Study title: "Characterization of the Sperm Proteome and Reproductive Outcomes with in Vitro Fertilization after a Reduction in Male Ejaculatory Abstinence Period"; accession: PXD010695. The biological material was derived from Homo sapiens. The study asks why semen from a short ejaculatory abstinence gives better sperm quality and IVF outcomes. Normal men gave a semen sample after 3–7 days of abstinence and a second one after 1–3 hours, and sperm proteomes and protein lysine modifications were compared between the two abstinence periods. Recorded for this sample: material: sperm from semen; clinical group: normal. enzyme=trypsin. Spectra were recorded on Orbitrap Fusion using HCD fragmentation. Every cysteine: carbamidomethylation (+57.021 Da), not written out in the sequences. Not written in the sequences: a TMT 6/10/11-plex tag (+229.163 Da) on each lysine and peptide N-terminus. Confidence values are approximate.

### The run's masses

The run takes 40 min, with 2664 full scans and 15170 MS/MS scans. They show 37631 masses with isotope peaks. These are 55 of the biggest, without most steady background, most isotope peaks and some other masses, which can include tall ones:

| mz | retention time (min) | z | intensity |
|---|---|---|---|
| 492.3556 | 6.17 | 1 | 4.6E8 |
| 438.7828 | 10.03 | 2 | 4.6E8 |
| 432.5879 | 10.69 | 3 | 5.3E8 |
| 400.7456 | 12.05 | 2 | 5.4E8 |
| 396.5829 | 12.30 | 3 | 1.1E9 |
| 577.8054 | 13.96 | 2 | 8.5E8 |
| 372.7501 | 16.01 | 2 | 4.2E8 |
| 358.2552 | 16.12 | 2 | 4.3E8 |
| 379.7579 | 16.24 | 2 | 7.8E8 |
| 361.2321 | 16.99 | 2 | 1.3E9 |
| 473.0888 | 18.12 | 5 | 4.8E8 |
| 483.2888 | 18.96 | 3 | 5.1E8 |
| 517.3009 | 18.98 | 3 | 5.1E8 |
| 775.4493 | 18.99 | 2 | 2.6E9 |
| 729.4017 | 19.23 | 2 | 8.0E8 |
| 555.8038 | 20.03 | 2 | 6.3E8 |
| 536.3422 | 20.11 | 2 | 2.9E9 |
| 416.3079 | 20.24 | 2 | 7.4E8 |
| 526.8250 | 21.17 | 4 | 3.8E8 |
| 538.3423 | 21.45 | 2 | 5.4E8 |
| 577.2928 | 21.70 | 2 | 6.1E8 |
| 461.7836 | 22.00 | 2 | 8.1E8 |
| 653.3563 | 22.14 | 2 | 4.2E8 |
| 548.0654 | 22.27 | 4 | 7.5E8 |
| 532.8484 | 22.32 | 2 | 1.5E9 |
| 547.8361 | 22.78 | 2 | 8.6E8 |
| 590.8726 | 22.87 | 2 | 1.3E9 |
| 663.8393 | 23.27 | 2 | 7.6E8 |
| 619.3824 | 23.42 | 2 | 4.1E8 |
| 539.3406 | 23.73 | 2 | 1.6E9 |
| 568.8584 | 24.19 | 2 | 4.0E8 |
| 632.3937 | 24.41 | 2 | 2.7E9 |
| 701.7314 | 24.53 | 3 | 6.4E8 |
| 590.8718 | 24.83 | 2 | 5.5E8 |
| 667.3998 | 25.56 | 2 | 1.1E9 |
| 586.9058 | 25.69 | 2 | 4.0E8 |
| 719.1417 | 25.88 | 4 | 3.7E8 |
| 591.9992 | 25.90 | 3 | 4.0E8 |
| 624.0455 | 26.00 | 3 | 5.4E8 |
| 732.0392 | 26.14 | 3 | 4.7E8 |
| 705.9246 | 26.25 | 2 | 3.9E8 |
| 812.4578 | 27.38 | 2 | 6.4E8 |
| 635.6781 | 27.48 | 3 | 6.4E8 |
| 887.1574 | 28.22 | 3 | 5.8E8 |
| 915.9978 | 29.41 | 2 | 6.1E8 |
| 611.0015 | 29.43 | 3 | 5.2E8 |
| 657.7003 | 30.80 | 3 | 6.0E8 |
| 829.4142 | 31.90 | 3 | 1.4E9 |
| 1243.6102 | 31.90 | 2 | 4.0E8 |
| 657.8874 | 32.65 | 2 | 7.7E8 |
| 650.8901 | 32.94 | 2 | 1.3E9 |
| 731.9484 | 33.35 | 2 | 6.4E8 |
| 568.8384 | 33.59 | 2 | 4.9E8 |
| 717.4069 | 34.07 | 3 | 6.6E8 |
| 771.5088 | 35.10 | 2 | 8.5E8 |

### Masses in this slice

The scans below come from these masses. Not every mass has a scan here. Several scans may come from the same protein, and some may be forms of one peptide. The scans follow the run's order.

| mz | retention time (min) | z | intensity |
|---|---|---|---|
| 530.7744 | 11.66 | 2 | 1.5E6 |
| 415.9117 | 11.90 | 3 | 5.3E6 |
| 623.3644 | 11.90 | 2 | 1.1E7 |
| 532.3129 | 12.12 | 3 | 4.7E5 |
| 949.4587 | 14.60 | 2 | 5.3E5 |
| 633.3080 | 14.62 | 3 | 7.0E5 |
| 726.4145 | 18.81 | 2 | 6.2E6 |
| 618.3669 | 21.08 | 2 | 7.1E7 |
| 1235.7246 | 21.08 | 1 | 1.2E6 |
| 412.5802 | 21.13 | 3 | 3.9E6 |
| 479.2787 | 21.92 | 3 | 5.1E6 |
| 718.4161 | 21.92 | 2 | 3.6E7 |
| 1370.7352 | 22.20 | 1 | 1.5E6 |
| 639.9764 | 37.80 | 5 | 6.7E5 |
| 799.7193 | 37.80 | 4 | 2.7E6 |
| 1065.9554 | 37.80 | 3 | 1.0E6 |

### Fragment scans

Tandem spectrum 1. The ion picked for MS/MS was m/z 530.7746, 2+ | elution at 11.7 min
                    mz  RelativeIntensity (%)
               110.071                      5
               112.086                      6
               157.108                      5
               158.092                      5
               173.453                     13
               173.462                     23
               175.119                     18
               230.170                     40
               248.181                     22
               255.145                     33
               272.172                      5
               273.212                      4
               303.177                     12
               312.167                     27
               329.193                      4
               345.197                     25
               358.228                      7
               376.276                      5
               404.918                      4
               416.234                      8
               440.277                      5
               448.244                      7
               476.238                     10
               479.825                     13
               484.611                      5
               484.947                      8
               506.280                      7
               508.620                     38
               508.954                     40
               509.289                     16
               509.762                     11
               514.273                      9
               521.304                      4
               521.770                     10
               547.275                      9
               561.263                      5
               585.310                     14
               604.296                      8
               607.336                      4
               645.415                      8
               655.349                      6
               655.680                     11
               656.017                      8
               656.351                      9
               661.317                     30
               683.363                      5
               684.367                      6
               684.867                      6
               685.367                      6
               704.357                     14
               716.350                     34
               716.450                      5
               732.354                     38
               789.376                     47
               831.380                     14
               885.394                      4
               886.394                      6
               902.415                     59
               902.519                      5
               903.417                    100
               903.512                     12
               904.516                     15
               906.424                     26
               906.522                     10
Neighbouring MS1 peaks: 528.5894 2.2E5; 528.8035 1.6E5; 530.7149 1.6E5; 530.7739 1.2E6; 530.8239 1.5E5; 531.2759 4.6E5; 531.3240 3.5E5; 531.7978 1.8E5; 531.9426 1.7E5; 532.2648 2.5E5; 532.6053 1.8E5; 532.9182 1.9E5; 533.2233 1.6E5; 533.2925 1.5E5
Peptide matches:
  DMAGGAGPR, probability 99%
Protein: Kinesin light chain 2 (KLC2, Q9H0B6)
Labelled peaks: 112.086 (imm. R-NH3) | 157.108 (y1-H2O) | 158.092 (y1-NH3) | 175.119 (y1) | 230.170 (intact tag) | 255.145 (y2-NH3) | 272.172 (y2) | 312.167 (y3-NH3) | 329.193 (y3) | 345.197 (b1) | 448.244 (a2) | 476.238 (b2) | 514.273 (y6) | 521.770 (prec-H2O++) | 547.275 (b3) | 585.310 (y7) | 604.296 (b4) | 661.317 (b5) | 704.357 (a6) | 716.350 (y8) | 732.354 (b6) | 789.376 (b7)

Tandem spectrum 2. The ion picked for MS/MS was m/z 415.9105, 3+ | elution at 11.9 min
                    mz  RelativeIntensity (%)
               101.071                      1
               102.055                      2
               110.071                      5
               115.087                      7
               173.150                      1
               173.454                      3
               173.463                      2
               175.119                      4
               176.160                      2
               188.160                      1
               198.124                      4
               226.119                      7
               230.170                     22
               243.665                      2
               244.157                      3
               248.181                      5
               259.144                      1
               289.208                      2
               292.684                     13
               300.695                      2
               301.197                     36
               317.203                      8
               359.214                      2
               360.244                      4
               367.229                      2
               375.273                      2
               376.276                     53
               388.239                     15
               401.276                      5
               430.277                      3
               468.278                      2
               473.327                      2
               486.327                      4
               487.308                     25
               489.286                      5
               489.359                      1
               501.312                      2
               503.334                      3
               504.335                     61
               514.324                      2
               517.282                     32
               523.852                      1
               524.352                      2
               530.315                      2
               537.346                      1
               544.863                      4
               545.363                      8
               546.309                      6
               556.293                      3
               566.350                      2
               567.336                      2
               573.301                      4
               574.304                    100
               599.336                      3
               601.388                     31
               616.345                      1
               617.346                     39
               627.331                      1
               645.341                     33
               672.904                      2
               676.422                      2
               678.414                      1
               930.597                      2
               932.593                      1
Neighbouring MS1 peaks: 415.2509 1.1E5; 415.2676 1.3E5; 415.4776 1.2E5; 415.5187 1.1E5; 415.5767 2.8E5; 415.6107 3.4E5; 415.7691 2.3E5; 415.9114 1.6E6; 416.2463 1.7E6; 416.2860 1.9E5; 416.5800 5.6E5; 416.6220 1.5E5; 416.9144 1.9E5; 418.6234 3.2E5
Peptide matches:
  SAEGAPQK, probability 99%
Protein: Phosphatidylinositol 5-phosphate 4-kinase type-2 gamma (PIP4K2C, Q8TBX8)
Labelled peaks: 101.071 (imm. Q) | 102.055 (imm. E) | 198.124 (int(PQ-CO)) | 226.119 (int(PQ)) | 230.170 (intact tag) | 244.157 (y2-NH3++) | 289.208 (a1) | 292.684 (y3-NH3++) | 301.197 (y3++) | 317.203 (b1) | 360.244 (a2) | 376.276 (y1) | 388.239 (b2) | 486.327 (y2-H2O) | 487.308 (y2-NH3) | 489.286 (a3) | 504.335 (y2) | 517.282 (b3) | 546.309 (a4) | 556.293 (b4-H2O) | 574.304 (b4) | 601.388 (y3) | 617.346 (a5) | 627.331 (b5-H2O) | 645.341 (b5)

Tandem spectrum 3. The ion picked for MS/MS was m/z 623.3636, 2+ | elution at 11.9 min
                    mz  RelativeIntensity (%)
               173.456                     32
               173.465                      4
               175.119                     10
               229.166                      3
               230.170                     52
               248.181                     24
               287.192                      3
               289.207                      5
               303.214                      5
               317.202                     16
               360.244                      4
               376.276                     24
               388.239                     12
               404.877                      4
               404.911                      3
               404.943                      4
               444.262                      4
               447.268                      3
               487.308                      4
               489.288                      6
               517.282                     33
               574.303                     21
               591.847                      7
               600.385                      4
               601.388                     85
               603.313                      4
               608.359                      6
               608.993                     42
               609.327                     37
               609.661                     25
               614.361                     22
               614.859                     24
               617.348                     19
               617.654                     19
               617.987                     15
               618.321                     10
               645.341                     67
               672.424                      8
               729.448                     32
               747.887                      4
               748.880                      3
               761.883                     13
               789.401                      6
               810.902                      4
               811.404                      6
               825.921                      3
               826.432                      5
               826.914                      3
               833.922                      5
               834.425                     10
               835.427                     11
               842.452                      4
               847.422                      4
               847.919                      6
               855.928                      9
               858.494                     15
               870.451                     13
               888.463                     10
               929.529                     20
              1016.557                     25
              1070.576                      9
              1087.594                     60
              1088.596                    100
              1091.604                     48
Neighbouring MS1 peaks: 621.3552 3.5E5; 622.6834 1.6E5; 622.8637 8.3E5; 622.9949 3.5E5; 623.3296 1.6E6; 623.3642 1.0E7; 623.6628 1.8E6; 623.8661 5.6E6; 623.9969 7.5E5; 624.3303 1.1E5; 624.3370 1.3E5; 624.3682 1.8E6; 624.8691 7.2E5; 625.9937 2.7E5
The same neutral mass as scan 2, in a different charge state and at about the same time. The peaks in common include scan 2's b1, b2, b3, b4, b5, y1 and y3.
Peptide matches:
  SAEGAPQK, probability 99%
Protein: Phosphatidylinositol 5-phosphate 4-kinase type-2 gamma (PIP4K2C, Q8TBX8)
Labelled peaks: 230.170 (intact tag) | 289.207 (a1) | 317.202 (b1) | 360.244 (a2) | 376.276 (y1) | 388.239 (b2) | 487.308 (y2-NH3) | 489.288 (a3) | 517.282 (b3) | 574.303 (b4) | 601.388 (y3) | 614.361 (prec-H2O++) | 614.859 (prec-H2O++ iso1) | 617.348 (a5) | 645.341 (b5) | 672.424 (y4) | 729.448 (y5) | 842.452 (a7) | 858.494 (y6) | 870.451 (b7) | 929.529 (y7)

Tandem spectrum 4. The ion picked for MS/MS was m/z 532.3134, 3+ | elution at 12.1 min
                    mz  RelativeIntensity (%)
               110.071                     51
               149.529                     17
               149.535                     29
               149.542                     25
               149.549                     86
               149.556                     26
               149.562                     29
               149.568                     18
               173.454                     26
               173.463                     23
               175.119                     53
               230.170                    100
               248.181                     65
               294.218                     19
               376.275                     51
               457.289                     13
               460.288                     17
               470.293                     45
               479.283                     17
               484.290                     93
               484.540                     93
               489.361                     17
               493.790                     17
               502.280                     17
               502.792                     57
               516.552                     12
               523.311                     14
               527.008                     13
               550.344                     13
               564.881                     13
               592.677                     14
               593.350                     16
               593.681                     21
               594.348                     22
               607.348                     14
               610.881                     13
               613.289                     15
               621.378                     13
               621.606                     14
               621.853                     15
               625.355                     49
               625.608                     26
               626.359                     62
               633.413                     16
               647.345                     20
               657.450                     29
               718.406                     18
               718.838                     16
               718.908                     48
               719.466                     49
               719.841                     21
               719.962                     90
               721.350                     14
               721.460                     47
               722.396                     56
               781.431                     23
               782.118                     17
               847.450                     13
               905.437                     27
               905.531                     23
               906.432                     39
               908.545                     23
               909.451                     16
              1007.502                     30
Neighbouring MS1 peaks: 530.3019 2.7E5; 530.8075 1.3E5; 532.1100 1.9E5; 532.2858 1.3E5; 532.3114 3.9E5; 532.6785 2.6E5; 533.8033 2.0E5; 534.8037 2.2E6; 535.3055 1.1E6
Peptide matches:
  KPCEASSK with an M+1 precursor, probability 50%
Protein: Ecto-ADP-ribosyltransferase 3 (ART3, Q13508), if the peptide is right
Labelled peaks: 230.170 (intact tag) | 294.218 (b1++) | 376.275 (y1) | 550.344 (y3) | 621.378 (y4) | 1007.502 (y7)

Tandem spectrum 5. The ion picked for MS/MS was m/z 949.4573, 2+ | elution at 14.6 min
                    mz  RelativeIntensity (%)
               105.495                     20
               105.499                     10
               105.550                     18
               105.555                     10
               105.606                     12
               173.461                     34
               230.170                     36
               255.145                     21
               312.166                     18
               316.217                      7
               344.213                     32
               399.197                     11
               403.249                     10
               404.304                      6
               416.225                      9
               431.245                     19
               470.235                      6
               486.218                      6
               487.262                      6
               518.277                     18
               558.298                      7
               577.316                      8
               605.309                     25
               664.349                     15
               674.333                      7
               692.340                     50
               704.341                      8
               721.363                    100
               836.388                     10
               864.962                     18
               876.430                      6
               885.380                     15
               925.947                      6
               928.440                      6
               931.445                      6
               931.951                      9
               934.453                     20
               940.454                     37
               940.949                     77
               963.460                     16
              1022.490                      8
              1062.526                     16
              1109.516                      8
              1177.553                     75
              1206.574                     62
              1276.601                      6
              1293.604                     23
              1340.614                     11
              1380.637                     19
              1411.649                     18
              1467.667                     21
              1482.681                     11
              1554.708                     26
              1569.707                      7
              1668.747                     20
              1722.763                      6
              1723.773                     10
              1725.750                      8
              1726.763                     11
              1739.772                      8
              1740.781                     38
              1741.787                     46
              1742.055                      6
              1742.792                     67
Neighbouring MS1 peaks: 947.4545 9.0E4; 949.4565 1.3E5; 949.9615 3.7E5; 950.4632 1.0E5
Peptide matches:
  NSSSSPSSVDYAASGPR, probability 99%
Protein: Spermatogenesis-associated protein 7 (SPATA7, Q9P0W8)
Labelled peaks: 230.170 (intact tag) | 255.145 (y2-NH3) | 312.166 (y3-NH3) | 316.217 (a1) | 344.213 (b1) | 399.197 (y4-NH3) | 403.249 (a2) | 416.225 (y4) | 431.245 (b2) | 470.235 (y5-NH3) | 486.218 (int(PSSVD)) | 487.262 (y5) | 518.277 (b3) | 558.298 (y6) | 577.316 (a4) | 605.309 (b4) | 664.349 (a5) | 674.333 (b5-H2O) | 692.340 (b5) | 704.341 (y7-NH3) | 721.363 (y7) | 836.388 (y8) | 876.430 (b7) | 940.454 (prec-H2O++) | 940.949 (prec-NH3++) | 963.460 (b8) | 1022.490 (y10) | 1062.526 (b9) | 1109.516 (y11) | 1177.553 (b10) | 1206.574 (y12) | 1293.604 (y13) | 1340.614 (b11) | 1380.637 (y14) | 1411.649 (b12) | 1467.667 (y15) | 1482.681 (b13) | 1554.708 (y16)

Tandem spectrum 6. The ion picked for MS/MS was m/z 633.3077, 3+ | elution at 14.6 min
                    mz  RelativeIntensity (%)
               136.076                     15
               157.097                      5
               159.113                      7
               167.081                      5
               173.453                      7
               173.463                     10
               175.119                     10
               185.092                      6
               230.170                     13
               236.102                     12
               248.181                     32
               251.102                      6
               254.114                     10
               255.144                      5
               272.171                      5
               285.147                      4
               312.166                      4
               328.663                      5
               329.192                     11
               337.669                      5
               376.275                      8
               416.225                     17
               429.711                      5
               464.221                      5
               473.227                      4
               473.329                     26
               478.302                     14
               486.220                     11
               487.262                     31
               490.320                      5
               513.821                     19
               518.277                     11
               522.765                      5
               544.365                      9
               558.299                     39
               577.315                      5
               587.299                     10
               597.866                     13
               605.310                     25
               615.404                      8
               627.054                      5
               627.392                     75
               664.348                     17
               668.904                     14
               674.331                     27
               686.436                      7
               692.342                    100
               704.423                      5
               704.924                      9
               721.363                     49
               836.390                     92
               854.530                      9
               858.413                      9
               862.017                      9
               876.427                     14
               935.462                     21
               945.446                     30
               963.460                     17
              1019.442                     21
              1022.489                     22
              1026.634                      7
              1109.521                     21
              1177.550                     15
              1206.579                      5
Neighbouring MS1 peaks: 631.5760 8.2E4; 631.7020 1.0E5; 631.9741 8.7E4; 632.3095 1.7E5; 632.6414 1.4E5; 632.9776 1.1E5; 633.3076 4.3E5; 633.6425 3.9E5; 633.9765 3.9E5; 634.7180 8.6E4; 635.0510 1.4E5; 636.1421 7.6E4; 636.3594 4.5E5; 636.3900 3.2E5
The same neutral mass as scan 5, in a different charge state and at about the same time. Recurring here: scan 5's y4, y5, y6, y7, y8, y10, y11 and y12.
Peptide matches:
  NSSSSPSSVDYAASGPR, probability 99%
Protein: Spermatogenesis-associated protein 7 (SPATA7, Q9P0W8)
Labelled peaks: 136.076 (imm. Y) | 157.097 (int(SP-CO)) | 167.081 (int(SP-H2O)) | 175.119 (y1) | 185.092 (int(SP)) | 230.170 (intact tag) | 255.144 (y2-NH3) | 272.171 (y2) | 312.166 (y3-NH3) | 329.192 (y3) | 416.225 (y4) | 486.220 (int(PSSVD)) | 487.262 (y5) | 518.277 (b3) | 558.299 (y6) | 577.315 (a4) | 587.299 (b4-H2O) | 605.310 (b4) | 664.348 (a5) | 674.331 (b5-H2O) | 692.342 (b5) | 721.363 (y7) | 836.390 (y8) | 858.413 (b7-H2O) | 876.427 (b7) | 935.462 (y9) | 945.446 (b8-H2O) | 963.460 (b8) | 1022.489 (y10) | 1109.521 (y11) | 1177.550 (b10) | 1206.579 (y12)

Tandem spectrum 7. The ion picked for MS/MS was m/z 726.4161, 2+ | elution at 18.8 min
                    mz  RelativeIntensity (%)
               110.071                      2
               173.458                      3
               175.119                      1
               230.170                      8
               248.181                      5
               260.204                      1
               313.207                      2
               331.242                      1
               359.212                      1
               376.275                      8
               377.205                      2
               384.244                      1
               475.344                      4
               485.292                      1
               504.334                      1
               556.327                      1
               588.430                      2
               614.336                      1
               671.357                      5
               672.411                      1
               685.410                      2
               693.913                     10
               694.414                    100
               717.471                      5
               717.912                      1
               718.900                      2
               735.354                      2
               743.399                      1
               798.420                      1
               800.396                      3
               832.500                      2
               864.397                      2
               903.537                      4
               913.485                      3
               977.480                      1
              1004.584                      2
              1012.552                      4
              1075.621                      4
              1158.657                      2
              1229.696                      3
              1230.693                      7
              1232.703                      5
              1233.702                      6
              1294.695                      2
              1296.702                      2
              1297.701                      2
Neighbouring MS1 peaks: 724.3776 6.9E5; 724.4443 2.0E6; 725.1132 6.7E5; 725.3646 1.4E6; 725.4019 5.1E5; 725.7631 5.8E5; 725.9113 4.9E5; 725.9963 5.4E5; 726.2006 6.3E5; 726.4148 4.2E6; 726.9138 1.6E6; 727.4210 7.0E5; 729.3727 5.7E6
Peptide matches:
  M(ox)ATADEIVK, probability 99%
Protein: Triokinase/FMN cyclase (TKFC, Q3LXA3)
Labelled peaks: 230.170 (intact tag) | 376.275 (y1) | 377.205 (b1) | 384.244 (b2-CH4SO) | 475.344 (y2) | 485.292 (b3-CH4SO) | 556.327 (b4-CH4SO) | 588.430 (y3) | 671.357 (b5-CH4SO) | 694.414 (prec-CH4SO++) | 717.471 (y4) | 735.354 (b5) | 800.396 (b6-CH4SO) | 832.500 (y5) | 864.397 (b6) | 903.537 (y6) | 913.485 (b7-CH4SO) | 977.480 (b7) | 1004.584 (y7) | 1012.552 (b8-CH4SO) | 1075.621 (y8)

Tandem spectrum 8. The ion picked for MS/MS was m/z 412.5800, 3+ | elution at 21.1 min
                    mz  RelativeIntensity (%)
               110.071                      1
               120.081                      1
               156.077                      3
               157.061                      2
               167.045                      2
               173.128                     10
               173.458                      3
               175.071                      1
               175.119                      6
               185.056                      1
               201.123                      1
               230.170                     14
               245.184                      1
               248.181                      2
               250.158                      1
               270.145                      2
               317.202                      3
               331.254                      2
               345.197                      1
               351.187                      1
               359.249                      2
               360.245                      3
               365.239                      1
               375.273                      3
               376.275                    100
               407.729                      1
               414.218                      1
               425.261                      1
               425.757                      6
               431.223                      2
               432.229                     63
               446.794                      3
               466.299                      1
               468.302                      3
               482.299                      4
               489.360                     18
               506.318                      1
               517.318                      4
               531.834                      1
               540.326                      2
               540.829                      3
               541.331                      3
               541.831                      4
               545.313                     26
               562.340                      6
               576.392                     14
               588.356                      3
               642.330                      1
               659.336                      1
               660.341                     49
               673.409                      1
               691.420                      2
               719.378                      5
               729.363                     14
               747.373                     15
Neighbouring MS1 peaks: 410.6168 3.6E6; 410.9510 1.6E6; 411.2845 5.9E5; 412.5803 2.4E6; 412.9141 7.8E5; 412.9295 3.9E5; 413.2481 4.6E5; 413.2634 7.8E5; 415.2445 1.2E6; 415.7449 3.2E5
Peptide matches:
  SDLDSLK, probability 95%
Protein: Triokinase/FMN cyclase (TKFC, Q3LXA3)
Labelled peaks: 173.128 (int(SL-CO)) | 201.123 (int(SL)) | 230.170 (intact tag) | 245.184 (y2++) | 317.202 (b1) | 359.249 (y1-NH3) | 376.275 (y1) | 414.218 (b2-H2O) | 432.229 (b2) | 489.360 (y2) | 517.318 (a3) | 545.313 (b3) | 576.392 (y3) | 642.330 (b4-H2O) | 660.341 (b4) | 673.409 (y4-H2O) | 691.420 (y4) | 719.378 (a5) | 729.363 (b5-H2O) | 747.373 (b5)

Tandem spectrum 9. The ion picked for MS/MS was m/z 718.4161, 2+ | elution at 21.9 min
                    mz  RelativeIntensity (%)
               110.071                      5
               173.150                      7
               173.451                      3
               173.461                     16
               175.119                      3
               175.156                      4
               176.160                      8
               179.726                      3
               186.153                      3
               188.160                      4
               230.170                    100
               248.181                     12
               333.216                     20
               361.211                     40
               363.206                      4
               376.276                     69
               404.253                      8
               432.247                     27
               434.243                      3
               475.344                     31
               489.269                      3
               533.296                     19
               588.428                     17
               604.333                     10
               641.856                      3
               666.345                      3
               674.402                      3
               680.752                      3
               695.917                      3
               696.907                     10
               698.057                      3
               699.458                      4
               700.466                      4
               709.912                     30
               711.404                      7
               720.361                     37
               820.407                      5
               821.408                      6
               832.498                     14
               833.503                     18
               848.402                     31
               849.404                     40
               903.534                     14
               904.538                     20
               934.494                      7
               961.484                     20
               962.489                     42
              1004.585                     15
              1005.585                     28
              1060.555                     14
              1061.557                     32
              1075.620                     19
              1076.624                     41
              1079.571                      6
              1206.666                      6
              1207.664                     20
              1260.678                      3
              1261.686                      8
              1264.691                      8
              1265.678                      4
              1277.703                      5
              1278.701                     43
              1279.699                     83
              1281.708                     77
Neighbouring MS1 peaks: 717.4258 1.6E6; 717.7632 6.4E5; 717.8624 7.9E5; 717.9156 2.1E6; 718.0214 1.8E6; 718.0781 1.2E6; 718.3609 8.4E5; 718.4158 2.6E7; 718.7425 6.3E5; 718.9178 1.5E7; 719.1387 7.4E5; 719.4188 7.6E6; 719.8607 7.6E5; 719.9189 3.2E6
Against scan 7, this peptide measures about 16.00 Da lighter. Recurring here: that scan's y1, y2, y3, y5, y6, y7 and y8. Moved by the same mass: that scan's b1 to 361.211, b6 to 848.402, b7 to 961.484.
Peptide matches:
  MATADEIVK, probability 99%
Protein: Triokinase/FMN cyclase (TKFC, Q3LXA3)
Labelled peaks: 230.170 (intact tag) | 333.216 (a1) | 361.211 (b1) | 376.276 (y1) | 404.253 (a2) | 432.247 (b2) | 475.344 (y2) | 533.296 (b3) | 588.428 (y3) | 604.333 (b4) | 699.458 (y4-H2O) | 820.407 (a6) | 832.498 (y5) | 848.402 (b6) | 903.534 (y6) | 961.484 (b7) | 1004.585 (y7) | 1060.555 (b8) | 1075.620 (y8)

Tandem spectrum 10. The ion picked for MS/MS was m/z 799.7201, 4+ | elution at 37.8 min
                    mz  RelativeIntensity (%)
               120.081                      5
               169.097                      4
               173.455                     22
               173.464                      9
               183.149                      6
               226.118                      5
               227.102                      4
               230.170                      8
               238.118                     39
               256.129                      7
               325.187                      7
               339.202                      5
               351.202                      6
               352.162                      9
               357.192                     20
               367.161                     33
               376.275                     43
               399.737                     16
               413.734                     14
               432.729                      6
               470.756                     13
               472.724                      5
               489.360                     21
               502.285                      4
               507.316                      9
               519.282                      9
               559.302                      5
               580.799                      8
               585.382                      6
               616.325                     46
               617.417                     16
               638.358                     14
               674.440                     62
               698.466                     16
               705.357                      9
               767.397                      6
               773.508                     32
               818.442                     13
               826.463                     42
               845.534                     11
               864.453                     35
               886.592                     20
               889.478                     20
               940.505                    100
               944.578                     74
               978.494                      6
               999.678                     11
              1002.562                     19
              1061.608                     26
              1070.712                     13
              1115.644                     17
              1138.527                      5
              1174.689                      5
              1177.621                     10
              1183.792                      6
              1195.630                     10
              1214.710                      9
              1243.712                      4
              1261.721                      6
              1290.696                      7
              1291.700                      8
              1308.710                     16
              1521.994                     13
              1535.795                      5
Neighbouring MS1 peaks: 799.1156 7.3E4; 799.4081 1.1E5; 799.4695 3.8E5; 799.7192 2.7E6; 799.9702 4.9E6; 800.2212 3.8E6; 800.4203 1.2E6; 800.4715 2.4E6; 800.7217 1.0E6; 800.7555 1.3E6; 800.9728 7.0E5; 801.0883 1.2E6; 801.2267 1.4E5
Peptide matches:
  ASGGGGPINPASLPPGDPQLIAIIVGQLK, probability 99%
Protein: Biorientation of chromosomes in cell division protein 1-like 2 (BOD1L2, Q8IYS8)
Labelled peaks: 169.097 (int(PA)) | 226.118 (int(PQ)) | 230.170 (intact tag) | 238.118 (int(PAS-H2O)) | 256.129 (int(PAS)) | 325.187 (int(PIN)) | 339.202 (int(PQL)) | 367.161 (int(PPGD)) | 376.275 (y1) | 489.360 (y2) | 502.285 (b4) | 559.302 (b5) | 616.325 (b6) | 617.417 (y3) | 674.440 (y4) | 773.508 (y5) | 826.463 (b8) | 886.592 (y6) | 940.505 (b9) | 944.578 (y16++) | 999.678 (y7) | 1070.712 (y8) | 1177.621 (b12-H2O) | 1183.792 (y9) | 1195.630 (b12) | 1290.696 (b13-H2O) | 1291.700 (b13-H2O iso1) | 1308.710 (b13) | 1521.994 (y12)

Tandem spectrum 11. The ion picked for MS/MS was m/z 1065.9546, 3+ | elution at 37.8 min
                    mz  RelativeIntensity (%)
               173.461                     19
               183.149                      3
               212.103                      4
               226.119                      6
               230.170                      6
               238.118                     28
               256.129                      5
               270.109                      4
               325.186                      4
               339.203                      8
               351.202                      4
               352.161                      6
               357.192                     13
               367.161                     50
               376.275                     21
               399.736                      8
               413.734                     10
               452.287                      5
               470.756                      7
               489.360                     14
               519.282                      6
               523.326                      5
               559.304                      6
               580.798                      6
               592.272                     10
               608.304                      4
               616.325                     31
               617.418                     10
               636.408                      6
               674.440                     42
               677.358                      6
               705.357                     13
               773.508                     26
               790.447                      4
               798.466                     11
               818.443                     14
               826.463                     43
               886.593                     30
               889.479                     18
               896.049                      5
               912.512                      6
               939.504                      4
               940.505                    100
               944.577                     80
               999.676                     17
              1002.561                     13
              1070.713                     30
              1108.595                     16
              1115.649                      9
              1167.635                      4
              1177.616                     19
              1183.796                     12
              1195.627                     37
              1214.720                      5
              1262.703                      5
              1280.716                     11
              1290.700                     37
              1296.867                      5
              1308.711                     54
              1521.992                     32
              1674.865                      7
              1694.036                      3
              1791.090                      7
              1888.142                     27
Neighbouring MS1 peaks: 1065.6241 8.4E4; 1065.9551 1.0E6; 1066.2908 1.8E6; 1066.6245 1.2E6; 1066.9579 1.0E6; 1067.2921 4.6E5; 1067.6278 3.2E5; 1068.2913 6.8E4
Same neutral mass as scan 10, in a different charge state and at about the same time. Shared peaks include scan 10's y4, y5, y6, y7, y8, y9, y12 and y16++.
Peptide matches:
  ASGGGGPINPASLPPGDPQLIAIIVGQLK, probability 99%
Protein: Biorientation of chromosomes in cell division protein 1-like 2 (BOD1L2, Q8IYS8)
Labelled peaks: 212.103 (int(NP)) | 226.119 (int(PQ)) | 230.170 (intact tag) | 238.118 (int(PAS-H2O)) | 256.129 (int(PAS)) | 270.109 (int(PGD)) | 325.186 (int(PIN)) | 339.203 (int(PQL)) | 367.161 (int(PPGD)) | 376.275 (y1) | 452.287 (int(PQLI)) | 489.360 (y2) | 523.326 (int(PQLIA)) | 559.304 (b5) | 592.272 (int(PPGDPQ)) | 608.304 (int(PGDPQL)) | 616.325 (b6) | 617.418 (y3) | 636.408 (int(PQLIAI)) | 674.440 (y4) | 773.508 (y5) | 798.466 (a8) | 826.463 (b8) | 886.593 (y6) | 896.049 (y15++) | 912.512 (a9) | 940.505 (b9) | 944.577 (y16++) | 999.676 (y7) | 1070.713 (y8) | 1108.595 (b11) | 1167.635 (a12) | 1177.616 (b12-H2O) | 1183.796 (y9) | 1195.627 (b12) | 1280.716 (a13) | 1290.700 (b13-H2O) | 1308.711 (b13) | 1521.992 (y12) | 1674.865 (b17) | 1694.036 (y14) | 1791.090 (y15) | 1888.142 (y16)

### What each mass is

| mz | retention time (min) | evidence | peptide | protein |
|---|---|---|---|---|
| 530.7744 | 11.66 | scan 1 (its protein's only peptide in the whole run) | DMAGGAGPR | KLC2 (rests on one peptide) |
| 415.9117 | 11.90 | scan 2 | SAEGAPQK | PIP4K2C |
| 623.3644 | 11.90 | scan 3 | SAEGAPQK | PIP4K2C |
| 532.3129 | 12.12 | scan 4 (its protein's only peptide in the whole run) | KPCEASSK with an M+1 precursor (uncertain) | ART3, if the peptide is right (rests on one peptide) |
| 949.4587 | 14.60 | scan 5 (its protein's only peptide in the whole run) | NSSSSPSSVDYAASGPR | SPATA7 (rests on one peptide) |
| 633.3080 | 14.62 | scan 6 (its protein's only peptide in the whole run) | NSSSSPSSVDYAASGPR | SPATA7 (rests on one peptide) |
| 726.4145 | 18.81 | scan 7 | M(ox)ATADEIVK | TKFC |
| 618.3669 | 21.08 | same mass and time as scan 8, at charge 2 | SDLDSLK | TKFC |
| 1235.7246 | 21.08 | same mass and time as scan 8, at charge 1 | SDLDSLK | TKFC |
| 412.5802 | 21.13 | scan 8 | SDLDSLK | TKFC |
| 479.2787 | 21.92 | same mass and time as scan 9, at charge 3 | MATADEIVK | TKFC |
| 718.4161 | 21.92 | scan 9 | MATADEIVK | TKFC |
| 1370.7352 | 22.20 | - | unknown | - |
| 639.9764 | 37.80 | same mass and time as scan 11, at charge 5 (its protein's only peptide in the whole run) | ASGGGGPINPASLPPGDPQLIAIIVGQLK | BOD1L2 (rests on one peptide) |
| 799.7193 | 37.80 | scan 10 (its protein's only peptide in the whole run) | ASGGGGPINPASLPPGDPQLIAIIVGQLK | BOD1L2 (rests on one peptide) |
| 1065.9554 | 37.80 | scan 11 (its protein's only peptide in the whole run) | ASGGGGPINPASLPPGDPQLIAIIVGQLK | BOD1L2 (rests on one peptide) |

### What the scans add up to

- Scans 7, 8 and 9: 2 peptides of Triokinase/FMN cyclase (TKFC, Q3LXA3). These scans cover residues 40-46 and 231-239 of its 575 residues.